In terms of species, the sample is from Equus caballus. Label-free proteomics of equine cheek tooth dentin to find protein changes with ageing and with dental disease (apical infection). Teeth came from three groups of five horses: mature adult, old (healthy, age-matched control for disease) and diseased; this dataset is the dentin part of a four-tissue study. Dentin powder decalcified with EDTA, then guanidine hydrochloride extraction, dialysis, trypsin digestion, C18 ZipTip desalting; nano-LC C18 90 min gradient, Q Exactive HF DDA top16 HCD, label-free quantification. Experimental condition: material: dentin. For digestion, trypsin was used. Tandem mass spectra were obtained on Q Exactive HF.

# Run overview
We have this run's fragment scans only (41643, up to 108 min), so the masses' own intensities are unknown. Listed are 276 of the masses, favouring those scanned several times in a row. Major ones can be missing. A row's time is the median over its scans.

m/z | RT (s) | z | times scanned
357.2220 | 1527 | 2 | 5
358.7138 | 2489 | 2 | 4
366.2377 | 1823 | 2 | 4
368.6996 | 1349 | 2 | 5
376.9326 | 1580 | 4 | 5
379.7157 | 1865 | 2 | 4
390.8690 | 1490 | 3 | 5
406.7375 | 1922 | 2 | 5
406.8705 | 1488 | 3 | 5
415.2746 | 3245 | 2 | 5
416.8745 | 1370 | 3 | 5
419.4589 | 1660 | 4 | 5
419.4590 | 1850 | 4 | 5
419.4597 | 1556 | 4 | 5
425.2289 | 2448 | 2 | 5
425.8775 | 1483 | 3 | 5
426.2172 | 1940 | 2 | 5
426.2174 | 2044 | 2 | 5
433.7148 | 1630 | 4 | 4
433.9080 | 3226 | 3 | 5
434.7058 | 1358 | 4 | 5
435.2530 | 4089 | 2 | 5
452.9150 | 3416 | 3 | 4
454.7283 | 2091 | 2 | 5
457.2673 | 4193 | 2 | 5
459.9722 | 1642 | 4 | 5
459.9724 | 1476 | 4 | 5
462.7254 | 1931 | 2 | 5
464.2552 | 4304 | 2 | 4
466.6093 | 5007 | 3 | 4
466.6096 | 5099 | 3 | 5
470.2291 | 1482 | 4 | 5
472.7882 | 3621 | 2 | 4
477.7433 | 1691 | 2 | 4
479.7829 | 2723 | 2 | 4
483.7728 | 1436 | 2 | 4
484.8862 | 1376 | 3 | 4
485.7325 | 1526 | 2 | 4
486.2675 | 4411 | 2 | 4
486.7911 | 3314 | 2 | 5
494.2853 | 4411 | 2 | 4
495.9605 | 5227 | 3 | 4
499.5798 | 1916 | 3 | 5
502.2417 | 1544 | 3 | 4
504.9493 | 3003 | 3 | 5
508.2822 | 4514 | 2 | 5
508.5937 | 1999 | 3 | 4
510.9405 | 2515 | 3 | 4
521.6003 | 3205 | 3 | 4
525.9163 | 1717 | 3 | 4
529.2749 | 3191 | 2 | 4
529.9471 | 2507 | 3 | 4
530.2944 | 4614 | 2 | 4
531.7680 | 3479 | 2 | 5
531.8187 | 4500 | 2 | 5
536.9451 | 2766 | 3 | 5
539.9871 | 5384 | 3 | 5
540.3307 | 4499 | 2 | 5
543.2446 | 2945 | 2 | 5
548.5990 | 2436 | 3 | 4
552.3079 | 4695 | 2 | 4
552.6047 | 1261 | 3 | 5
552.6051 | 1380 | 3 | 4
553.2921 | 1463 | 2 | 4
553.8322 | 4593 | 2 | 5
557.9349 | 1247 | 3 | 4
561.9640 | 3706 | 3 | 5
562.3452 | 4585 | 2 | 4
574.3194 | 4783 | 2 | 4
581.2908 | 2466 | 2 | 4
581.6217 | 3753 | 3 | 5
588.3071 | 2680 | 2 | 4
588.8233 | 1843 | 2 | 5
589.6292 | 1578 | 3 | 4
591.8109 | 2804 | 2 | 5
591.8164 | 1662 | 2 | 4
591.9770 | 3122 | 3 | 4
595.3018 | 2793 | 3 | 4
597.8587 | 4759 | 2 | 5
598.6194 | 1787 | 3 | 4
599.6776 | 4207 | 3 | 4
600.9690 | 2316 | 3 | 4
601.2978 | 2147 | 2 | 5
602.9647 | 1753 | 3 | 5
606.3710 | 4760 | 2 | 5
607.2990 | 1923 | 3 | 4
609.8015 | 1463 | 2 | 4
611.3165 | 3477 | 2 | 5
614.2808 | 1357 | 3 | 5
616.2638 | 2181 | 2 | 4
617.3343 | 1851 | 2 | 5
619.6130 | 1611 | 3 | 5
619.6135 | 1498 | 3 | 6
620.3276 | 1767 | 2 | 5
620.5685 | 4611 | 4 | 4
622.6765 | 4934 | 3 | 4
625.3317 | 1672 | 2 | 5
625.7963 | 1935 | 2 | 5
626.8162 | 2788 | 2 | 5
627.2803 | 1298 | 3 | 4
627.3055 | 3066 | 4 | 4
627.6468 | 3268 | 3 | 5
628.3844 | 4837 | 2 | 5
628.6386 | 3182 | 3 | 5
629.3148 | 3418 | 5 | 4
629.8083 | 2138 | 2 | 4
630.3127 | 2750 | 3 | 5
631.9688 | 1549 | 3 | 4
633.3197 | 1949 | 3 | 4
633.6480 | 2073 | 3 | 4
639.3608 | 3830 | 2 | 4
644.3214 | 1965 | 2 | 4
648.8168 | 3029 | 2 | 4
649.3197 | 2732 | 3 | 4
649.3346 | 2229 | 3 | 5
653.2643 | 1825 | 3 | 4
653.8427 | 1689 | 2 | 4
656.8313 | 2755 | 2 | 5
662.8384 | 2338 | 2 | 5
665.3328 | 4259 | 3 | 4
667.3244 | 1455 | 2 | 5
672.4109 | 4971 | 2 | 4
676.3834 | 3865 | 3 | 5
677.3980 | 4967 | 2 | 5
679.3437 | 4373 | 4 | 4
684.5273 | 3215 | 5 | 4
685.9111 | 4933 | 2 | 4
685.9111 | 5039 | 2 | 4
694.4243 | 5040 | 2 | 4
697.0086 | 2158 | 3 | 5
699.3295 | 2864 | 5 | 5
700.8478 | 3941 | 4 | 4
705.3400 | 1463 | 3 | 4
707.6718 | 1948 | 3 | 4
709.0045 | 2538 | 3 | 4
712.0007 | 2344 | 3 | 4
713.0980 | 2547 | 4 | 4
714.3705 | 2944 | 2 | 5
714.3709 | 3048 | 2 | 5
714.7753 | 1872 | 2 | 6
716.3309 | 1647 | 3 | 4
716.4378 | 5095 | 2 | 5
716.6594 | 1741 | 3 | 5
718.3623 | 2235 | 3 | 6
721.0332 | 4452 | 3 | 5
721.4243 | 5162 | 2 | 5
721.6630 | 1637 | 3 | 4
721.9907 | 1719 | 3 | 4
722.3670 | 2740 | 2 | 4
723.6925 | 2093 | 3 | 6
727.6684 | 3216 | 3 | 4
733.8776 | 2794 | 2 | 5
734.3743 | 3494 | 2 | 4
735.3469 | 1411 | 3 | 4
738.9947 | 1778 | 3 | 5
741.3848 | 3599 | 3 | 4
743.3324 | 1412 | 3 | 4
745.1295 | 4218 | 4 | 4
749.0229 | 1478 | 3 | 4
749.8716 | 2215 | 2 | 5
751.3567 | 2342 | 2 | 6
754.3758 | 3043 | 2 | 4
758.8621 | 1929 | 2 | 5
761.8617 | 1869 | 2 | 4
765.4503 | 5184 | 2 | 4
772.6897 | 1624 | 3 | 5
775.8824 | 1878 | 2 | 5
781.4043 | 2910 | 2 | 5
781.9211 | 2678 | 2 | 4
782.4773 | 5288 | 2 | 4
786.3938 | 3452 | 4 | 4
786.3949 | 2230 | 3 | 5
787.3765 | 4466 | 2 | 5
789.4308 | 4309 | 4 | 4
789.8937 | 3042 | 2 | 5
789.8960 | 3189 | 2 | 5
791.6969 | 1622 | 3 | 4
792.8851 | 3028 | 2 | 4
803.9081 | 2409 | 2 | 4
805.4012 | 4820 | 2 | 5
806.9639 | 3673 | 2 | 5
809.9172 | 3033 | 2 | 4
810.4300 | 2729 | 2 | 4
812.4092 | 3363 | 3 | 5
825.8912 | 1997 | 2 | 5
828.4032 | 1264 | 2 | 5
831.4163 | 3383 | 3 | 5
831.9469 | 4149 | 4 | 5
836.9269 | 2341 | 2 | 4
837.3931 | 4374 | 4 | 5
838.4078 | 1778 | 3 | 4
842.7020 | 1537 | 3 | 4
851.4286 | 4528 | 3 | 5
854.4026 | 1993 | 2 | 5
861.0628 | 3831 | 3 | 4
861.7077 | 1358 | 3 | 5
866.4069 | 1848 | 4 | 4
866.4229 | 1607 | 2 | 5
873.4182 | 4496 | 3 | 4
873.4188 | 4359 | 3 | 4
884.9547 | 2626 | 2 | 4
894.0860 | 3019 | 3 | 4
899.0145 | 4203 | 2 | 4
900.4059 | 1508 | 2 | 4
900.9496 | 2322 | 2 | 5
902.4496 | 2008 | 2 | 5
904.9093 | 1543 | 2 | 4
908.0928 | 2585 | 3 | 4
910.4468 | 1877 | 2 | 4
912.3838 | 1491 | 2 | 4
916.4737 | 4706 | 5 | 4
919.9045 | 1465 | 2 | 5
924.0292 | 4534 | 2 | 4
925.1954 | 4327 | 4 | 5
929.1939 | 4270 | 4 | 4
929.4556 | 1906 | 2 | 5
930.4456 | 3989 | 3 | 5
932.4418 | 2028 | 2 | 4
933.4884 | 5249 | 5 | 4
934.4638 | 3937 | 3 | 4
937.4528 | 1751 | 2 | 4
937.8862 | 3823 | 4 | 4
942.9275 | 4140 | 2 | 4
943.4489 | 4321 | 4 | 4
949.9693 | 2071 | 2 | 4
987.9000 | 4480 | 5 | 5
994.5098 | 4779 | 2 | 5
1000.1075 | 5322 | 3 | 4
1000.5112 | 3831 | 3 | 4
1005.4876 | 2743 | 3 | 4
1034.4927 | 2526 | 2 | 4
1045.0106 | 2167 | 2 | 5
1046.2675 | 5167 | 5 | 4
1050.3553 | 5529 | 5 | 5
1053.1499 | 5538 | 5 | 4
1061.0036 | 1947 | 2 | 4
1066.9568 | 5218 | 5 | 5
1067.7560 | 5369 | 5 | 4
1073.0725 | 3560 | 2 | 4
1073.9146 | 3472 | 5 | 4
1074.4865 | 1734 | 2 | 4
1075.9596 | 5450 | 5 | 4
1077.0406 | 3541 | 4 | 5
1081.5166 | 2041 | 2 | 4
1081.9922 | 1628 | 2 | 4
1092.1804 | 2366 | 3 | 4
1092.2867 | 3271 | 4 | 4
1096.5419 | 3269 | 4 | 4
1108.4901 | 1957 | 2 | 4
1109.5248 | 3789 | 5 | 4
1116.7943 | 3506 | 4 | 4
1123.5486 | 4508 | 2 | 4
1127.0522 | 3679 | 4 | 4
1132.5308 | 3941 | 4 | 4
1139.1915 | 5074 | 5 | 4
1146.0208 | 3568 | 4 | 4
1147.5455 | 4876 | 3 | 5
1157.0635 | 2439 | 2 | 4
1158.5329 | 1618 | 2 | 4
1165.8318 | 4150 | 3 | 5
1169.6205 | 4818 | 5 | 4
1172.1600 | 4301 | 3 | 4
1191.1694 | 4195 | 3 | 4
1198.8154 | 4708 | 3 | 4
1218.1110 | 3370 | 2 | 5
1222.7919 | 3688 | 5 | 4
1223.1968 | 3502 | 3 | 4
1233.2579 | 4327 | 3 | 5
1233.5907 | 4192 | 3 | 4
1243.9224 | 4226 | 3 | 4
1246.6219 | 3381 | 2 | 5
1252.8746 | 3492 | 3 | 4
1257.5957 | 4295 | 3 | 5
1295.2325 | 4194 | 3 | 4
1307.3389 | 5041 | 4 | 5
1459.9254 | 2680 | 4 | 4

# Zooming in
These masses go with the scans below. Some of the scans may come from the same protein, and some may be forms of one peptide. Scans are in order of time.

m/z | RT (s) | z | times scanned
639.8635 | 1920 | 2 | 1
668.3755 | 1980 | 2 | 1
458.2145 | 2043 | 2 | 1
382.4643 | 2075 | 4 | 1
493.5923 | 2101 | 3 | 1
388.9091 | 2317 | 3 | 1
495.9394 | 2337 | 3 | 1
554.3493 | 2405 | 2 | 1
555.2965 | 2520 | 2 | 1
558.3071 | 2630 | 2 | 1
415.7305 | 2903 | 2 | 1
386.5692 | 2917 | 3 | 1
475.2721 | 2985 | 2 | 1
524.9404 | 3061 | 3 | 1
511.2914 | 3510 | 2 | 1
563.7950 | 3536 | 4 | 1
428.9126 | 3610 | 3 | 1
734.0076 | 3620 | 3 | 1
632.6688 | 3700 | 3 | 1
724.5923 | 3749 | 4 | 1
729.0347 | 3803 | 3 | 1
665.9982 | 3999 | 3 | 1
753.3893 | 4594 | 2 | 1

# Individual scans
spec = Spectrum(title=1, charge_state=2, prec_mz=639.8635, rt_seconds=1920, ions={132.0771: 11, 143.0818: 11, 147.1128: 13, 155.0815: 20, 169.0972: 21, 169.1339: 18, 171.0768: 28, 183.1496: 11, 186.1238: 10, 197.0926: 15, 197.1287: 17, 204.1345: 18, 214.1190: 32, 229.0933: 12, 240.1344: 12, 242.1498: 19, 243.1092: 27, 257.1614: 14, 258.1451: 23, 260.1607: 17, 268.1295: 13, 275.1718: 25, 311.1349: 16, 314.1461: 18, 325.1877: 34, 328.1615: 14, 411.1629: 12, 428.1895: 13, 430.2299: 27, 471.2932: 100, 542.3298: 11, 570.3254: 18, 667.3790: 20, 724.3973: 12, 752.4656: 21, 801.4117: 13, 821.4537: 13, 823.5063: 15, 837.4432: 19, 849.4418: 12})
Ions assigned: 147.1128 is y_1 +K; 275.1718 is y_2 +Q; 471.2932 is y_4 +PV; 542.3298 is y_5 +A; 752.4656 is y_7 +LP; 823.5063 is y_8 +A; 214.1190 is b_2 +VN; 328.1615 is b_3 +N; 257.1614 is y_2-H2O; 258.1451 is y_2-NH3; 197.0926 is b_2-NH3; 311.1349 is b_3-NH3; 186.1238 is a_2; 314.1461 is int. NQA; 325.1877 is int. PVQ; 428.1895 is int. NNQA
Best candidate: VNNQALPAPVQK
Posterior probability: 99%
Protein: a variant or close relative of Immunoglobulin heavy constant mu (IGHM, A0A5F5PLA4)

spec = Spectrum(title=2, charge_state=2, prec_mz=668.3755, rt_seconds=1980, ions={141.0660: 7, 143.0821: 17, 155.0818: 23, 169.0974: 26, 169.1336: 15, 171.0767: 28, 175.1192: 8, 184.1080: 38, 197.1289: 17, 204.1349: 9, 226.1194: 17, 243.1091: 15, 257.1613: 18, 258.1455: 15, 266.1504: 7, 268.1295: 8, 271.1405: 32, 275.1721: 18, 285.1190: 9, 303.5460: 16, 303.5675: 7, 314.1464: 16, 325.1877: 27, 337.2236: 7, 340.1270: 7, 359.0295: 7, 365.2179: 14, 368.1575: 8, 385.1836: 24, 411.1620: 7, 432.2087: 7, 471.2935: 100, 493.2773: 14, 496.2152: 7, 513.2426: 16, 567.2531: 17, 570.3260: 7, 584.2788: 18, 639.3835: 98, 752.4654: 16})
Relative to scan 1, this peptide measures about 57.02 Da heavier. Shared peaks include scan 1's y_2, y_4 and y_7. Moved by the same mass: that scan's b_2 to 271.1405, b_3 to 385.1836.
Ions assigned: 275.1721 is y_2 +QK; 471.2935 is y_4 +PV; 639.3835 is y_6 +PA; 752.4654 is y_7 +L; 271.1405 is b_2 +(cam)-VN; 385.1836 is b_3 +N; 513.2426 is b_4 +Q; 584.2788 is b_5 +A; 257.1613 is y_2-H2O; 258.1455 is y_2-NH3; 368.1575 is b_3-NH3; 496.2152 is b_4-NH3; 567.2531 is b_5-NH3; 169.0974 is int. PA; 169.1336 is int. PV-CO; 197.1289 is int. PV; 243.1091 is int. NQ; 266.1504 is int. PAP; 314.1464 is int. NQA; 325.1877 is int. PVQ; 365.2179 is int. PAPV; 493.2773 is int. PAPVQ
Best candidate: (cam)-VNNQALPAPVQK
Posterior probability: 75%
Lower-ranked matches: something else [25%]
Protein: a variant or close relative of Immunoglobulin heavy constant mu (IGHM, A0A5F5PLA4), if the peptide is right

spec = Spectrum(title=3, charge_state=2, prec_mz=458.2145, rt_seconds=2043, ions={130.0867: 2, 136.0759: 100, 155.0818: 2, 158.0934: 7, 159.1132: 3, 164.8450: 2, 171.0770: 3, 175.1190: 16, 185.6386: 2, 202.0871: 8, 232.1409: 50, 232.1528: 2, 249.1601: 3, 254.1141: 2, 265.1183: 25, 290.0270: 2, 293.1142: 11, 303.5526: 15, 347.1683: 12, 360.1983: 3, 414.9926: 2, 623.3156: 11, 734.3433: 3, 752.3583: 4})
Ions assigned: 175.1190 is y_1 +R; 232.1409 is y_2 +G; 347.1683 is y_3 +N(deam); 623.3156 is y_5 +YL; 752.3583 is y_6 +E; 293.1142 is b_2 +YE; 158.0934 is y_1-NH3; 734.3433 is y_6-H2O; 265.1183 is a_2; 136.0759 is immonium Y
Best candidate: YEYLN(deam)GR
Posterior probability: 99%
Protein: Plasminogen (PLG, A0A9L0SQ87)

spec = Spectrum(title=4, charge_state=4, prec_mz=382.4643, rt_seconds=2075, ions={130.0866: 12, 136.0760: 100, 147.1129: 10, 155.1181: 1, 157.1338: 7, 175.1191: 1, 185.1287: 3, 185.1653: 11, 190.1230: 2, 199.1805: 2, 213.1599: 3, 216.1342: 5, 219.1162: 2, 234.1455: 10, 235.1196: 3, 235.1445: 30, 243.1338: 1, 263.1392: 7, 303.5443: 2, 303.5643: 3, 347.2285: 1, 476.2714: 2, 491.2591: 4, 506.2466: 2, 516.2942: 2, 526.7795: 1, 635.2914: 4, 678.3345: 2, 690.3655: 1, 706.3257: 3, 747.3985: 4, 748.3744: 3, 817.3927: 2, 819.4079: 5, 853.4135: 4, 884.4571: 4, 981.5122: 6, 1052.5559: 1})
Ions assigned: 147.1129 is y_1 +K; 234.1455 is y_2 +S; 347.2285 is y_3 +L; 476.2714 is y_4 +E; 747.3985 is y_6 +RD; 884.4571 is y_7 +H; 981.5122 is y_8 +P; 491.2591 is y_8^2; 1052.5559 is y_9 +A; 526.7795 is y_9^2; 263.1392 is b_2 +VY; 130.0866 is y_1-NH3; 216.1342 is y_2-H2O; 235.1445 is a_2; 157.1338 is int. LA-CO; 185.1287 is int. LA; 185.1653 is int. VL-CO; 213.1599 is int. VL; 235.1196 is int. PH; 243.1338 is int. EL; 506.2466 is int. PHRD; 635.2914 is int. PHRDE; 748.3744 is int. PHRDEL; 136.0760 is immonium Y
Best candidate: VYVLAPHRDELSK
Posterior probability: 99%
Protein: Immunoglobulin heavy constant mu (IGHM, A0A5F5PLA4)

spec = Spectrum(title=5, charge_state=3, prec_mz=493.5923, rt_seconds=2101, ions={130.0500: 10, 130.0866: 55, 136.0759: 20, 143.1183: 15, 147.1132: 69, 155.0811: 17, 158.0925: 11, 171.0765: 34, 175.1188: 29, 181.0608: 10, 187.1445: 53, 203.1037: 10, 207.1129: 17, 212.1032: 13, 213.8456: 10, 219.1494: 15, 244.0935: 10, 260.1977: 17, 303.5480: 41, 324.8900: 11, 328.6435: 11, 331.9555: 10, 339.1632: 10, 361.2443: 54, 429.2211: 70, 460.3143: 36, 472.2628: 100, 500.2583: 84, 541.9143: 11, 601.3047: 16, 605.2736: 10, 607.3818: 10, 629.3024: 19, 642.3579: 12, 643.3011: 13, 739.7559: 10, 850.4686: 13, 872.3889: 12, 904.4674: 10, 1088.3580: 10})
Ions assigned: 147.1132 is y_1 +K; 260.1977 is y_2 +I; 361.2443 is y_3 +T; 460.3143 is y_4 +V; 607.3818 is y_5 +F; 850.4686 is y_7 +NE; 158.0925 is b_2^2 +(cam)-RT; 429.2211 is b_3 +N; 500.2583 is b_4 +A; 629.3024 is b_5 +E; 872.3889 is b_7 +NE; 130.0866 is y_1-NH3; 472.2628 is a_4; 601.3047 is a_5; 244.0935 is int. EN
Best candidate: (cam)-RTNAENEFVTIK
Posterior probability: 75%
Lower-ranked matches: something else [25%]
Protein: Keratin, type II cytoskeletal 1 (KRT1, P04264, Homo sapiens) (or a close relative), a common contaminant, if the peptide is right

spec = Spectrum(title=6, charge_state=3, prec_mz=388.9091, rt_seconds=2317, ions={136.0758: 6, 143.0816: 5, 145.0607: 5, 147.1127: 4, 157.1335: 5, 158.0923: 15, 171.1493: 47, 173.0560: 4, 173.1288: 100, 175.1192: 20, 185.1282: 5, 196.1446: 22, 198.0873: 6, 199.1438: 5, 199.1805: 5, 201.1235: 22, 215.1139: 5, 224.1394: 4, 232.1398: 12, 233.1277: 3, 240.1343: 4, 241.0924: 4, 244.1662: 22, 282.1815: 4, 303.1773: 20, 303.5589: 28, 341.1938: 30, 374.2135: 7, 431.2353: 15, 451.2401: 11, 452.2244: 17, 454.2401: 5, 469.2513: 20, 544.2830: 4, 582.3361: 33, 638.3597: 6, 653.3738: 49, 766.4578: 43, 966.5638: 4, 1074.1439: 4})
Ions assigned: 147.1127 is y_1 +K; 341.1938 is y_2 +H(cam); 469.2513 is y_3 +Q; 582.3361 is y_4 +I; 653.3738 is y_5 +A; 766.4578 is y_6 +L; 199.1438 is b_2 +VV; 451.2401 is y_3-H2O; 452.2244 is y_3-NH3; 171.1493 is a_2
Best candidate: VVSILAIQH(cam)K
Posterior probability: 90%
Protein: Immunoglobulin heavy constant mu (IGHM, A0A5F5PLA4)

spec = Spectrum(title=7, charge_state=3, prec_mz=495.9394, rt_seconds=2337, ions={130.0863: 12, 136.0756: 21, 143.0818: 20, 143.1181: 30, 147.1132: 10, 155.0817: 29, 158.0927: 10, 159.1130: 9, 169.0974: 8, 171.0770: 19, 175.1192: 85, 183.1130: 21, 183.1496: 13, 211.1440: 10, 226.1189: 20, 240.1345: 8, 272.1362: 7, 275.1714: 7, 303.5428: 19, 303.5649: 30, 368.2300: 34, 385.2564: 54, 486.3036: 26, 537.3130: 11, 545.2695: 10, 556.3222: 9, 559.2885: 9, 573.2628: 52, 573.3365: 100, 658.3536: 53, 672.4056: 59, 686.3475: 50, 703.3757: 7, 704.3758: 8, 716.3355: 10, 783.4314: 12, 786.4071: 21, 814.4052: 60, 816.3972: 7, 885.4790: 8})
Ions assigned: 175.1192 is y_1 +R; 385.2564 is y_3 +PL; 486.3036 is y_4 +T; 573.3365 is y_5 +S; 672.4056 is y_6 +V; 573.2628 is b_5; 686.3475 is b_6 +L; 814.4052 is b_7 +Q; 158.0927 is y_1-NH3; 368.2300 is y_3-NH3; 783.4314 is y_7-NH3; 545.2695 is a_5; 658.3536 is a_6; 786.4071 is a_7; 183.1496 is int. PL-CO; 211.1440 is int. PL; 272.1362 is int. N(deam)R
Best candidate: VN(deam)RDSLQVSTPLR
Posterior probability: 90%
Protein: Vitamin K-dependent protein S (PROS1, A0A3Q2HAN3)

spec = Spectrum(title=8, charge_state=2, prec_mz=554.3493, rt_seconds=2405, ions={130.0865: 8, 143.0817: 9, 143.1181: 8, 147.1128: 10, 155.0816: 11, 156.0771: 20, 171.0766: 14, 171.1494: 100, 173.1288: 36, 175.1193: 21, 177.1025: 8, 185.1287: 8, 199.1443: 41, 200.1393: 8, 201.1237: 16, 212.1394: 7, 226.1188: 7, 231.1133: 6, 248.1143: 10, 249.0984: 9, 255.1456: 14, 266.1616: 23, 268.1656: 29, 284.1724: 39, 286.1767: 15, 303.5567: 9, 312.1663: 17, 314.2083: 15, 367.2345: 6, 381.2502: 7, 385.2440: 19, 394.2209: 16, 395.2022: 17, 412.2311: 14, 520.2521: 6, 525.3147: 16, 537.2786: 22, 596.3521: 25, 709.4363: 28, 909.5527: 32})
Relative to scan 6, the neutral mass is about 57.02 Da lighter. Shared peaks include scan 6's b_2 and y_1. Moved by the same mass: scan 6's y_2 to 284.1724, y_3 to 412.2311, y_4 to 525.3147, y_5 to 596.3521, y_6 to 709.4363.
Ions assigned: 147.1128 is y_1 +K; 284.1724 is y_2 +H; 412.2311 is y_3 +Q; 525.3147 is y_4 +I; 596.3521 is y_5 +A; 709.4363 is y_6 +L; 909.5527 is y_8 +SI; 199.1443 is b_2 +VV; 286.1767 is b_3 +S; 130.0865 is y_1-NH3; 266.1616 is y_2-H2O; 394.2209 is y_3-H2O; 395.2022 is y_3-NH3; 268.1656 is b_3-H2O; 381.2502 is b_4-H2O; 171.1494 is a_2; 173.1288 is int. SI-CO; 185.1287 is int. LA; 201.1237 is int. SI; 314.2083 is int. SIL; 385.2440 is int. SILA
Best candidate: VVSILAIQHK
Posterior probability: 99%
Protein: Immunoglobulin heavy constant mu (IGHM, A0A5F5PLA4)

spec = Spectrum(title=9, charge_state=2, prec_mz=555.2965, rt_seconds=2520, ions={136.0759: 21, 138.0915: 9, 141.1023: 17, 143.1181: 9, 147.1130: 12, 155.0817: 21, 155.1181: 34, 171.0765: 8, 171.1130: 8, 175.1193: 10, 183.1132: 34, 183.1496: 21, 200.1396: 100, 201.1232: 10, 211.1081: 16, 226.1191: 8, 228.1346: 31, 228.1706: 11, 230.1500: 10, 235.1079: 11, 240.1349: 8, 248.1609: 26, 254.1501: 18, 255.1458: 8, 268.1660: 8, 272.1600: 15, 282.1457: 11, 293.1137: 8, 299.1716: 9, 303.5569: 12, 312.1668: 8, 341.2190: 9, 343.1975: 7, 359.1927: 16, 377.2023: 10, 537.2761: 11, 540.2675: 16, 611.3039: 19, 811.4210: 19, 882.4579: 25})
Ions assigned: 147.1130 is y_1 +K; 248.1609 is y_2 +T; 377.2023 is y_3 +E; 540.2675 is y_4 +Y; 611.3039 is y_5 +A; 811.4210 is y_7 +SL; 882.4579 is y_8 +A; 228.1346 is b_2 +NL; 299.1716 is b_3 +A; 230.1500 is y_2-H2O; 359.1927 is y_3-H2O; 211.1081 is b_2-NH3; 282.1457 is b_3-NH3; 200.1396 is a_2; 183.1132 is int. SL-H2O; 201.1232 is int. SL; 235.1079 is int. AY; 254.1501 is int. LAS-H2O; 272.1600 is int. LAS; 293.1137 is int. YE; 343.1975 is int. ASLA; 136.0759 is immonium Y
Best candidate: NLASLAYETK
Posterior probability: 99%
Protein: Complement component C9 (C9, P48770)

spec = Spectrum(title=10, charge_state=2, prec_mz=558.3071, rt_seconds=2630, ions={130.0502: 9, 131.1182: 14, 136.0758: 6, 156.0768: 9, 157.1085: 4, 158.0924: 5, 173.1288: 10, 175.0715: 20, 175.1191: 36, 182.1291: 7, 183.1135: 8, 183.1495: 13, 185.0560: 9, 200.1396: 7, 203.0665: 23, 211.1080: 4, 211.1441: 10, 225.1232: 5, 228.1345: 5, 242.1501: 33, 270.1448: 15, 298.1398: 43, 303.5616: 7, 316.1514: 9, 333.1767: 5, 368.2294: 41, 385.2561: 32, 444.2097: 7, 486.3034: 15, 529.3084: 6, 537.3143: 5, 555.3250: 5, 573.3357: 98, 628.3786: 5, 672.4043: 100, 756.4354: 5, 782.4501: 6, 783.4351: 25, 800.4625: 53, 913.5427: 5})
Compared with scan 7, this peptide measures about 370.20 Da lighter. Recurring here: scan 7's y_1, y_3, y_4, y_5 and y_6. Moved by the same mass: scan 7's b_5 to 203.0665 (b_2 here), b_6 to 316.1514 (b_3 here), b_7 to 444.2097 (b_4 here).
Ions assigned: 175.1191 is y_1 +R; 385.2561 is y_3 +PL; 486.3034 is y_4 +T; 573.3357 is y_5 +S; 672.4043 is y_6 +V; 800.4625 is y_7 +Q; 913.5427 is y_8 +L; 203.0665 is b_2 +DS; 316.1514 is b_3 +L; 444.2097 is b_4 +Q; 157.1085 is y_1-H2O; 158.0924 is y_1-NH3; 368.2294 is y_3-NH3; 555.3250 is y_5-H2O; 782.4501 is y_7-H2O; 783.4351 is y_7-NH3; 185.0560 is b_2-H2O; 298.1398 is b_3-H2O; 175.0715 is a_2; 183.1495 is int. PL-CO; 200.1396 is int. QV-CO; 211.1441 is int. PL; 228.1345 is int. QV; 242.1501 is int. LQ
Best candidate: DSLQVSTPLR
Posterior probability: 99%
Protein: Vitamin K-dependent protein S (PROS1, A0A3Q2HAN3)

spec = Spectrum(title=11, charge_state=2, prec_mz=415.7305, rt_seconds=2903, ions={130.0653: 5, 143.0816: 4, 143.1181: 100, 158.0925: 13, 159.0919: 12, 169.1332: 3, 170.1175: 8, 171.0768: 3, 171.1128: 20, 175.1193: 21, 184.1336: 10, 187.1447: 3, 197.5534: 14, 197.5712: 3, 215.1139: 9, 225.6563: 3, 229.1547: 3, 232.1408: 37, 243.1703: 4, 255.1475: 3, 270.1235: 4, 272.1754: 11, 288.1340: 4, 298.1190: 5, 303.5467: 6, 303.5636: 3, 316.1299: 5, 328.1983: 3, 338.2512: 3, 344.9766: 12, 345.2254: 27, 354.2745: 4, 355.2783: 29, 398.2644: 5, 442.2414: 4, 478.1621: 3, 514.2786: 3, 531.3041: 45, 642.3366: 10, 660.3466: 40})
Ions assigned: 175.1193 is y_1 +R; 232.1408 is y_2 +G; 345.2254 is y_3 +I; 531.3041 is y_4 +W; 660.3466 is y_5 +E; 171.1128 is b_2 +GL; 158.0925 is y_1-NH3; 215.1139 is y_2-NH3; 328.1983 is y_3-NH3; 514.2786 is y_4-NH3; 642.3366 is y_5-H2O; 143.1181 is a_2; 288.1340 is int. EW-CO; 298.1190 is int. EW-H2O; 316.1299 is int. EW; 159.0919 is immonium W
Best candidate: GLEWIGR
Posterior probability: 90%

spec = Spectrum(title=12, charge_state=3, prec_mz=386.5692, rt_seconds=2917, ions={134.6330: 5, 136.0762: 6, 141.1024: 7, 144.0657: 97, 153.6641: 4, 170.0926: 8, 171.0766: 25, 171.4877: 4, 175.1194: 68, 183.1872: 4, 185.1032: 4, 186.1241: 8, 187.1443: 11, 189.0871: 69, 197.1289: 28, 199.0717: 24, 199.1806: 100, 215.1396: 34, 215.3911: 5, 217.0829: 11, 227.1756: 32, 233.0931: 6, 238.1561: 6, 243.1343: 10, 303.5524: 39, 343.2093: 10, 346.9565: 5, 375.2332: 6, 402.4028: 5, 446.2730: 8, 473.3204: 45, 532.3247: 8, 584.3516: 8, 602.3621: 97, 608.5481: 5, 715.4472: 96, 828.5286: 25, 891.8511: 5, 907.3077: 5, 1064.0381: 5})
Ions assigned: 175.1194 is y_1 +R; 602.3621 is y_4 +KE(cam)L; 715.4472 is y_5 +L; 828.5286 is y_6 +L; 243.1343 is b_2 +EI; 584.3516 is y_4-H2O; 215.1396 is a_2
Best candidate: EISLLKE(cam)LR
Posterior probability: 40%
Lower-ranked matches: EISLLK(cam)ELR [35%]; something else [25%]
The fragments leave the site open.
Protein: Cyclin dependent kinase 1 (CDK1, F6ZNV2), if the peptide is right

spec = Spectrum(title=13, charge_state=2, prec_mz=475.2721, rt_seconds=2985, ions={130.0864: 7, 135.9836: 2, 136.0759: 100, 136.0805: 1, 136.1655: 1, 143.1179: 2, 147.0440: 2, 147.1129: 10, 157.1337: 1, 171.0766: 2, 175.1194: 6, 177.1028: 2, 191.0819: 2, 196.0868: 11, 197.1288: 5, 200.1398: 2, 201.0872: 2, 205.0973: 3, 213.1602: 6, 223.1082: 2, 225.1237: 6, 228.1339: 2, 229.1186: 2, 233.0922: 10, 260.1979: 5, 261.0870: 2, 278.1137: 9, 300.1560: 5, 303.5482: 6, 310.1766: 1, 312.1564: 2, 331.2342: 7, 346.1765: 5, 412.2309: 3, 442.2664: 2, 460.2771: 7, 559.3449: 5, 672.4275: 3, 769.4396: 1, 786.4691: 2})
Ions assigned: 147.1129 is y_1 +K; 260.1979 is y_2 +L; 331.2342 is y_3 +A; 460.2771 is y_4 +E; 559.3449 is y_5 +V; 672.4275 is y_6 +L; 786.4691 is y_7 +N; 278.1137 is b_2 +YN; 130.0864 is y_1-NH3; 442.2664 is y_4-H2O; 769.4396 is y_7-NH3; 261.0870 is b_2-NH3; 200.1398 is int. NL-CO; 201.0872 is int. EA; 213.1602 is int. LV; 228.1339 is int. NL; 229.1186 is int. VE; 300.1560 is int. VEA; 136.0759 is immonium Y
Best candidate: YNLVEALK
Posterior probability: 99%
Protein: Serpin family D member 1 (SERPIND1, F7BM31)

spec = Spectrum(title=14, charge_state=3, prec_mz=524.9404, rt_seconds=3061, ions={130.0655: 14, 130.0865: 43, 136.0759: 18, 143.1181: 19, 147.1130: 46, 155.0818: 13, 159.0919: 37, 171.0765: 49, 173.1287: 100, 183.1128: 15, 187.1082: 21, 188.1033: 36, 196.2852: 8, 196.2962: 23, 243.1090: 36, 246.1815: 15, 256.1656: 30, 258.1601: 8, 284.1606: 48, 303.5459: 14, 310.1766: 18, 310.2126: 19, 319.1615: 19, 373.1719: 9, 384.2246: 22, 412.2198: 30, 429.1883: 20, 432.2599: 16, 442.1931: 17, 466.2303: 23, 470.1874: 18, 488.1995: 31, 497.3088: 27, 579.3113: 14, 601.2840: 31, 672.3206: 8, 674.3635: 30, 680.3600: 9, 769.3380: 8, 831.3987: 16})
Ions assigned: 147.1130 is y_1 +K; 246.1815 is y_2 +V; 432.2599 is y_3 +W; 674.3635 is y_5 +NQ; 373.1719 is b_3 +KED; 488.1995 is b_4 +D; 601.2840 is b_5 +L; 672.3206 is b_6 +A; 130.0865 is y_1-NH3; 470.1874 is b_4-H2O; 769.3380 is b_7-NH3; 429.1883 is int. NQW; 159.0919 is immonium W
Best candidate: KEDDLANINQWVK
Posterior probability: 99%
Protein: Serpin family F member 2 (SERPINF2, A0A9L0TER8)

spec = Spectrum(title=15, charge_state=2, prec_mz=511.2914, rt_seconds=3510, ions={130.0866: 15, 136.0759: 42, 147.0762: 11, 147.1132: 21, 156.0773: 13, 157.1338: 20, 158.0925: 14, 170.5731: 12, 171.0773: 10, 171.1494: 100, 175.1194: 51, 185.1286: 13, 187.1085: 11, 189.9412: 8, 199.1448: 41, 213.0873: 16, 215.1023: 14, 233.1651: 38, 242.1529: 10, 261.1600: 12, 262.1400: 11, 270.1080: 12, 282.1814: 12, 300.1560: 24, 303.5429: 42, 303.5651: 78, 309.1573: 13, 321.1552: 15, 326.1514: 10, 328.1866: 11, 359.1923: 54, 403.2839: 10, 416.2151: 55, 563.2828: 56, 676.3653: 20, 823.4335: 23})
Ions assigned: 147.1132 is y_1 +K; 262.1400 is y_2 +D; 359.1923 is y_3 +P; 416.2151 is y_4 +G; 563.2828 is y_5 +F; 676.3653 is y_6 +I; 823.4335 is y_7 +F; 199.1448 is b_2 +VV; 130.0866 is y_1-NH3; 171.1494 is a_2; 213.0873 is int. PD; 233.1651 is int. FI-CO; 261.1600 is int. FI; 270.1080 is int. GPD
Best candidate: VVFIFGPDK
Posterior probability: 99%
Protein: Peroxiredoxin-6 (PRDX6, F7AXI9)

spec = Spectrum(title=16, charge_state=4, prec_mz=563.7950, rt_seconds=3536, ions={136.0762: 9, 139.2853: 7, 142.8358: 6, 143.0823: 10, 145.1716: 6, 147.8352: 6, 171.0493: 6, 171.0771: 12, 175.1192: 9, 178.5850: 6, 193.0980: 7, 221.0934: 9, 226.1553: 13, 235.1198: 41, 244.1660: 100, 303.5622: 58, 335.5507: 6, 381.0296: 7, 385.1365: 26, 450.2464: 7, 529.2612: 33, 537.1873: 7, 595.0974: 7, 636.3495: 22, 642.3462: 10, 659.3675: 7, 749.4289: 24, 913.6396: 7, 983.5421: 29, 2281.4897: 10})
Ions assigned: 175.1192 is y_1 +R; 450.2464 is y_3 +QF; 636.3495 is y_5 +SV; 749.4289 is y_6 +I; 983.5421 is y_8 +PH; 529.2612 is b_5; 642.3462 is b_6 +I; 385.1365 is int. PGDD
Best candidate: KDGLDIQLPGDDPHISVQFR picked at isotope +2
Posterior probability: 90%
Protein: Kazal type serine peptidase inhibitor domain 1 (KAZALD1, A0A9L0RZB1)

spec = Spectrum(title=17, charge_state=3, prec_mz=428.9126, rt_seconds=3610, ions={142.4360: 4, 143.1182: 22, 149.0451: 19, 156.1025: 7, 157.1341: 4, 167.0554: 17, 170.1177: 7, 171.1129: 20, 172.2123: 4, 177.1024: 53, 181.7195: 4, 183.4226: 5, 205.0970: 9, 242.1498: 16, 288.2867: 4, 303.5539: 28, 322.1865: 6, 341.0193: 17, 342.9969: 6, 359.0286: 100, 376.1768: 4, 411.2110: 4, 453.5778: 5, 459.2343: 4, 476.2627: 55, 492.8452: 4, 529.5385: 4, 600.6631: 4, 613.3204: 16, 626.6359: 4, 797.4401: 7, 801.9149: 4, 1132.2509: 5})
Ions assigned: 322.1865 is y_2 +FR; 476.2627 is y_4 +PG; 613.3204 is y_5 +H; 797.4401 is y_7 +AL; 205.0970 is b_2 +GF; 459.2343 is y_4-NH3; 177.1024 is a_2; 242.1498 is int. GIA
Best candidate: GFLGIALHPGFR
Posterior probability: 90%
Protein: HHIP like 1 (HHIPL1, F6SQN2)

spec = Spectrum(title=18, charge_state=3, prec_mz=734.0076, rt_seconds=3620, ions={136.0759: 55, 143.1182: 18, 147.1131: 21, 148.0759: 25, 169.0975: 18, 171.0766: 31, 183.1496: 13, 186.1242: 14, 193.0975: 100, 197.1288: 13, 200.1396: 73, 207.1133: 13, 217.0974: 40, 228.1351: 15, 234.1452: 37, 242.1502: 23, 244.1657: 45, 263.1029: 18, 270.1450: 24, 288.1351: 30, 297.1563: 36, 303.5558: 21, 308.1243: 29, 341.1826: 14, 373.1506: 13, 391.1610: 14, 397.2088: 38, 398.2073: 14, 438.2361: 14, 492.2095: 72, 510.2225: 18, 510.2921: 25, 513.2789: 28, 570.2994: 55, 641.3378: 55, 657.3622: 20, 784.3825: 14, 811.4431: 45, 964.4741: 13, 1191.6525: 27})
Ions assigned: 147.1131 is y_1 +K; 234.1452 is y_2 +S; 397.2088 is y_3 +Y; 510.2921 is y_4 +L; 657.3622 is y_5 +F; 964.4741 is y_8 +GSY; 308.1243 is b_2 +(cam)-YS; 510.2225 is b_4 +TT; 391.1610 is b_3-H2O; 492.2095 is b_4-H2O; 193.0975 is a_1; 270.1450 is int. TPA; 297.1563 is int. PAQ; 398.2073 is int. TPAQ; 136.0759 is immonium Y
Best candidate: (cam)-YSTTPAQLDSDGSYFLYSK
Posterior probability: 40%
Lower-ranked matches: something else [60%]
Protein: Immunoglobulin heavy constant mu (IGHM, A0A5F5PLA4), if the peptide is right

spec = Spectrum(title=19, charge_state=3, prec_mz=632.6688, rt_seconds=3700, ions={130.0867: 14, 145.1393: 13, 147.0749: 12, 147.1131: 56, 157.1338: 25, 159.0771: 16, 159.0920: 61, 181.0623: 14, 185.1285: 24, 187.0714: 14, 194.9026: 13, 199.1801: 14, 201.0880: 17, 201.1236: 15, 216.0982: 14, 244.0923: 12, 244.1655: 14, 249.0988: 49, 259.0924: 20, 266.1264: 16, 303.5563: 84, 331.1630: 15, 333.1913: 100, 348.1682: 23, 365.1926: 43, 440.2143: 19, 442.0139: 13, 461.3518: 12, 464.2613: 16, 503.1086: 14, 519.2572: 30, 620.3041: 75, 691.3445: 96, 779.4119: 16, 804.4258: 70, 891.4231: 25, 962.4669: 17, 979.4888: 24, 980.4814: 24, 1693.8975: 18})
Ions assigned: 147.1131 is y_1 +K; 333.1913 is y_2 +W; 519.2572 is y_4 +GQ(deam); 620.3041 is y_5 +T; 691.3445 is y_6 +A; 804.4258 is y_7 +L; 266.1264 is b_2 +QH; 365.1926 is b_3 +V; 464.2613 is b_4 +V; 779.4119 is b_7 +SVE; 979.4888 is b_9 +EA; 130.0867 is y_1-NH3; 249.0988 is b_2-NH3; 348.1682 is b_3-NH3; 891.4231 is b_8-NH3; 962.4669 is b_9-NH3; 157.1338 is int. AL-CO; 159.0771 is int. TG; 185.1285 is int. AL; 187.0714 is int. GQ(deam); 201.0880 is int. EA; 259.0924 is int. EE; 159.0920 is immonium W
Best candidate: QHVVSVEEALLATGQ(deam)WK
Posterior probability: 98%
Protein: Thrombospondin-1 (THBS1, F6YR34)

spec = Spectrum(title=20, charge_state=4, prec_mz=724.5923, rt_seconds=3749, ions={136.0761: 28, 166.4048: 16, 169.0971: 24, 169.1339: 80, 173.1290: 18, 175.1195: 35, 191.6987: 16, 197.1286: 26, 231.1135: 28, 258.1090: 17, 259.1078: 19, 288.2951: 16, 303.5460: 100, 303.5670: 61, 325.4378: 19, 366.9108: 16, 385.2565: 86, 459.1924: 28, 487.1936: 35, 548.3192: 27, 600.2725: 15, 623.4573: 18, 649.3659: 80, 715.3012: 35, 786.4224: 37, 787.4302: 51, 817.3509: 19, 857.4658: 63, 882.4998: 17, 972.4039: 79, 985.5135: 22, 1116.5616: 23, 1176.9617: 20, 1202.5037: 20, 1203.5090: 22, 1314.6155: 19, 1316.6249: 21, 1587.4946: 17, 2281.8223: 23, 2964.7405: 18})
Ions assigned: 175.1195 is y_1 +R; 385.2565 is y_3 +PL; 548.3192 is y_4 +Y; 649.3659 is y_5 +T; 786.4224 is y_6 +H; 857.4658 is y_7 +A; 985.5135 is y_8 +Q; 1116.5616 is y_9 +M; 487.1936 is b_4; 600.2725 is b_5 +L; 715.3012 is b_6 +D; 972.4039 is b_8 +EQ; 1202.5037 is b_10-H2O; 1203.5090 is b_10-NH3; 169.1339 is int. VP-CO; 197.1286 is int. VP; 258.1090 is int. EQ; 459.1924 is int. PVDM(ox); 136.0761 is immonium Y; 787.4302 is y_6+i
Best candidate: DSFHLDEQFTVPVDM(ox)MQAHTYPLR picked at isotope +2
Posterior probability: 70%
Lower-ranked matches: DSFHLDEQFTVP(ox)VDMMQAHTYPLR picked at isotope +2 [25%]
The fragments leave the site open.
Protein: Serpin family F member 2 (SERPINF2, A0A9L0TER8)

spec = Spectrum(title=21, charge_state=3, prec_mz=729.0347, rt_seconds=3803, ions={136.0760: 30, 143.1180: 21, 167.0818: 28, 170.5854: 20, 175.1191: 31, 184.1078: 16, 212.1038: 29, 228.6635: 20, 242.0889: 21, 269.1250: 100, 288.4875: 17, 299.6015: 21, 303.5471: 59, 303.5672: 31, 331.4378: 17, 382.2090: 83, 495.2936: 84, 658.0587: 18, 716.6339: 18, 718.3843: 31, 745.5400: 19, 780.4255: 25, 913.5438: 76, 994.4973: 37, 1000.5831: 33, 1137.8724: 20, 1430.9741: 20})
Ions assigned: 175.1191 is y_1 +R; 718.3843 is y_7; 994.4973 is y_9 +FE; 212.1038 is b_2 +(cam)-PG; 269.1250 is b_3 +G; 382.2090 is b_4 +L; 495.2936 is b_5 +L; 780.4255 is b_8 +LGD; 184.1078 is a_2
Best candidate: (cam)-PGGLLLGDEAPNFEANTTVGR
Posterior probability: 40%
Lower-ranked matches: something else [60%]
Protein: Peroxiredoxin-6 (PRDX6, F7AXI9), if the peptide is right

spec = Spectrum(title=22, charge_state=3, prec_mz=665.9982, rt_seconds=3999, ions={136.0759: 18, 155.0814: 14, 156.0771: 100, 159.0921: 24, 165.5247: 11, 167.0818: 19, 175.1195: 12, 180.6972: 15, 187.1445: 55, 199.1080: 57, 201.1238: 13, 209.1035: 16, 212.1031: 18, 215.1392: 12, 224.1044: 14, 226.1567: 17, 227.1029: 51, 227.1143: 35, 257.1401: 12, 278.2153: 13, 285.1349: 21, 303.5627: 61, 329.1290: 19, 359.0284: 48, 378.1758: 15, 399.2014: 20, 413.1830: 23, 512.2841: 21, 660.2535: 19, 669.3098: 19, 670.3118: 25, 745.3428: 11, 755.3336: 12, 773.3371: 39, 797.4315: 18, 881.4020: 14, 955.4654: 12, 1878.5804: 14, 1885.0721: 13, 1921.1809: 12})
Ions assigned: 156.0771 is y_1 +H; 227.1143 is y_2 +A; 399.2014 is y_4 +TA; 512.2841 is y_5 +L; 797.4315 is y_7 +WV; 285.1349 is b_2 +HF; 660.2535 is b_6; 773.3371 is b_7 +L; 209.1035 is y_2-H2O; 755.3336 is b_7-H2O; 257.1401 is a_2; 745.3428 is a_7; 413.1830 is int. PEW; 159.0921 is immonium W
Best candidate: HFC(cam)GGTLISPEWVLTAAH
Posterior probability: 90%
Protein: Plasminogen (PLG, A0A9L0SQ87)

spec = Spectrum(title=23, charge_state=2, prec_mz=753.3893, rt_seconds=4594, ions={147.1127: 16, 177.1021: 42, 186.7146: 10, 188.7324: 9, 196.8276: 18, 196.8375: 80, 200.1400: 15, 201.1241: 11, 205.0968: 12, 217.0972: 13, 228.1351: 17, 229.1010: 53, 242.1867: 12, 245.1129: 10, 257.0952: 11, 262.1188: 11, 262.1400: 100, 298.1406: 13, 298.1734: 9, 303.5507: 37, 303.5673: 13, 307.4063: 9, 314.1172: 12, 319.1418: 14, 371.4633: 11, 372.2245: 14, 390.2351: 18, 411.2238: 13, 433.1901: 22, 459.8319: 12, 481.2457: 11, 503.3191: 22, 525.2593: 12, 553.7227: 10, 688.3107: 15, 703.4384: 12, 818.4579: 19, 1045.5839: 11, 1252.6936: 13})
Ions assigned: 147.1127 is y_1 +K; 262.1400 is y_2 +D; 390.2351 is y_3 +K; 503.3191 is y_4 +L; 703.4384 is y_6 +LS; 818.4579 is y_7 +D; 1045.5839 is y_9 +NL; 257.0952 is b_2 +C(pyrocam)L; 314.1172 is b_3 +G; 688.3107 is b_6 +FNL; 245.1129 is y_2-NH3; 372.2245 is y_3-H2O; 229.1010 is a_2; 177.1021 is int. GF-CO; 200.1400 is int. NL-CO; 201.1241 is int. LS; 205.0968 is int. GF; 228.1351 is int. NL; 242.1867 is int. LK; 262.1188 is int. FN; 319.1418 is int. GFN
Best candidate: C(pyrocam)LGFNLDLSLKDK
Posterior probability: 70%
Lower-ranked matches: something else [30%]
Protein: Complement component C9 (C9, P48770), if the peptide is right

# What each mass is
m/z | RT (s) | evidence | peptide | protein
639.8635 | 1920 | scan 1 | VNNQALPAPVQK | a variant or close relative of IGHM
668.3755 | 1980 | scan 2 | (cam)-VNNQALPAPVQK (uncertain) | a variant or close relative of IGHM, if the peptide is right
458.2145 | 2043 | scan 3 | YEYLN(deam)GR | PLG
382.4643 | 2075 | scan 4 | VYVLAPHRDELSK | IGHM
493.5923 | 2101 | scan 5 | (cam)-RTNAENEFVTIK (uncertain) | KRT1 of Homo sapiens (or a close relative), a contaminant, if the peptide is right
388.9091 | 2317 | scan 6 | VVSILAIQH(cam)K | IGHM
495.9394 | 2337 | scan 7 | VN(deam)RDSLQVSTPLR | PROS1
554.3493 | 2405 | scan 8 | VVSILAIQHK | IGHM
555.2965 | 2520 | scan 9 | NLASLAYETK | C9
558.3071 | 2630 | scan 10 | DSLQVSTPLR | PROS1
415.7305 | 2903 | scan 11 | GLEWIGR | -
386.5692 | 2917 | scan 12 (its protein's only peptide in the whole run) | EISLLKE(cam)LR (only a guess) | CDK1, if the peptide is right (rests on one peptide)
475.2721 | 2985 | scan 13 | YNLVEALK | SERPIND1
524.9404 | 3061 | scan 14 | KEDDLANINQWVK | SERPINF2
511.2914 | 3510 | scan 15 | VVFIFGPDK | PRDX6
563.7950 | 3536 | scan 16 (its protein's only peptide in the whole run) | KDGLDIQLPGDDPHISVQFR picked at isotope +2 | KAZALD1 (rests on one peptide)
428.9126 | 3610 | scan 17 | GFLGIALHPGFR | HHIPL1
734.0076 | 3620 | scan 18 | (cam)-YSTTPAQLDSDGSYFLYSK (only a guess) | IGHM, if the peptide is right
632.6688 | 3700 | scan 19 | QHVVSVEEALLATGQ(deam)WK | THBS1
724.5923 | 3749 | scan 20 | DSFHLDEQFTVPVDM(ox)MQAHTYPLR picked at isotope +2 (site uncertain) | SERPINF2
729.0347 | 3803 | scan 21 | (cam)-PGGLLLGDEAPNFEANTTVGR (only a guess) | PRDX6, if the peptide is right
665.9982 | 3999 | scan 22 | HFC(cam)GGTLISPEWVLTAAH | PLG
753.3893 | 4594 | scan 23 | C(pyrocam)LGFNLDLSLKDK (uncertain) | C9, if the peptide is right

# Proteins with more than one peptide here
- Scans 1, 4, 6 and 8: 3 peptides of Immunoglobulin heavy constant mu (IGHM, A0A5F5PLA4) or of its close relatives. Scans 2 and 18 may belong here too.
- Scans 3 and 22: 2 peptides of Plasminogen (PLG, A0A9L0SQ87). These scans cover residues 673-690 and 800-806 of its 878 residues.
- Scans 7 and 10: 2 peptides of Vitamin K-dependent protein S (PROS1, A0A3Q2HAN3). These scans cover residues 815-827 of its 912 residues.
- Scans 14 and 20: 2 peptides of Serpin family F member 2 (SERPINF2, A0A9L0TER8). These scans cover residues 261-273 and 317-340 of its 555 residues.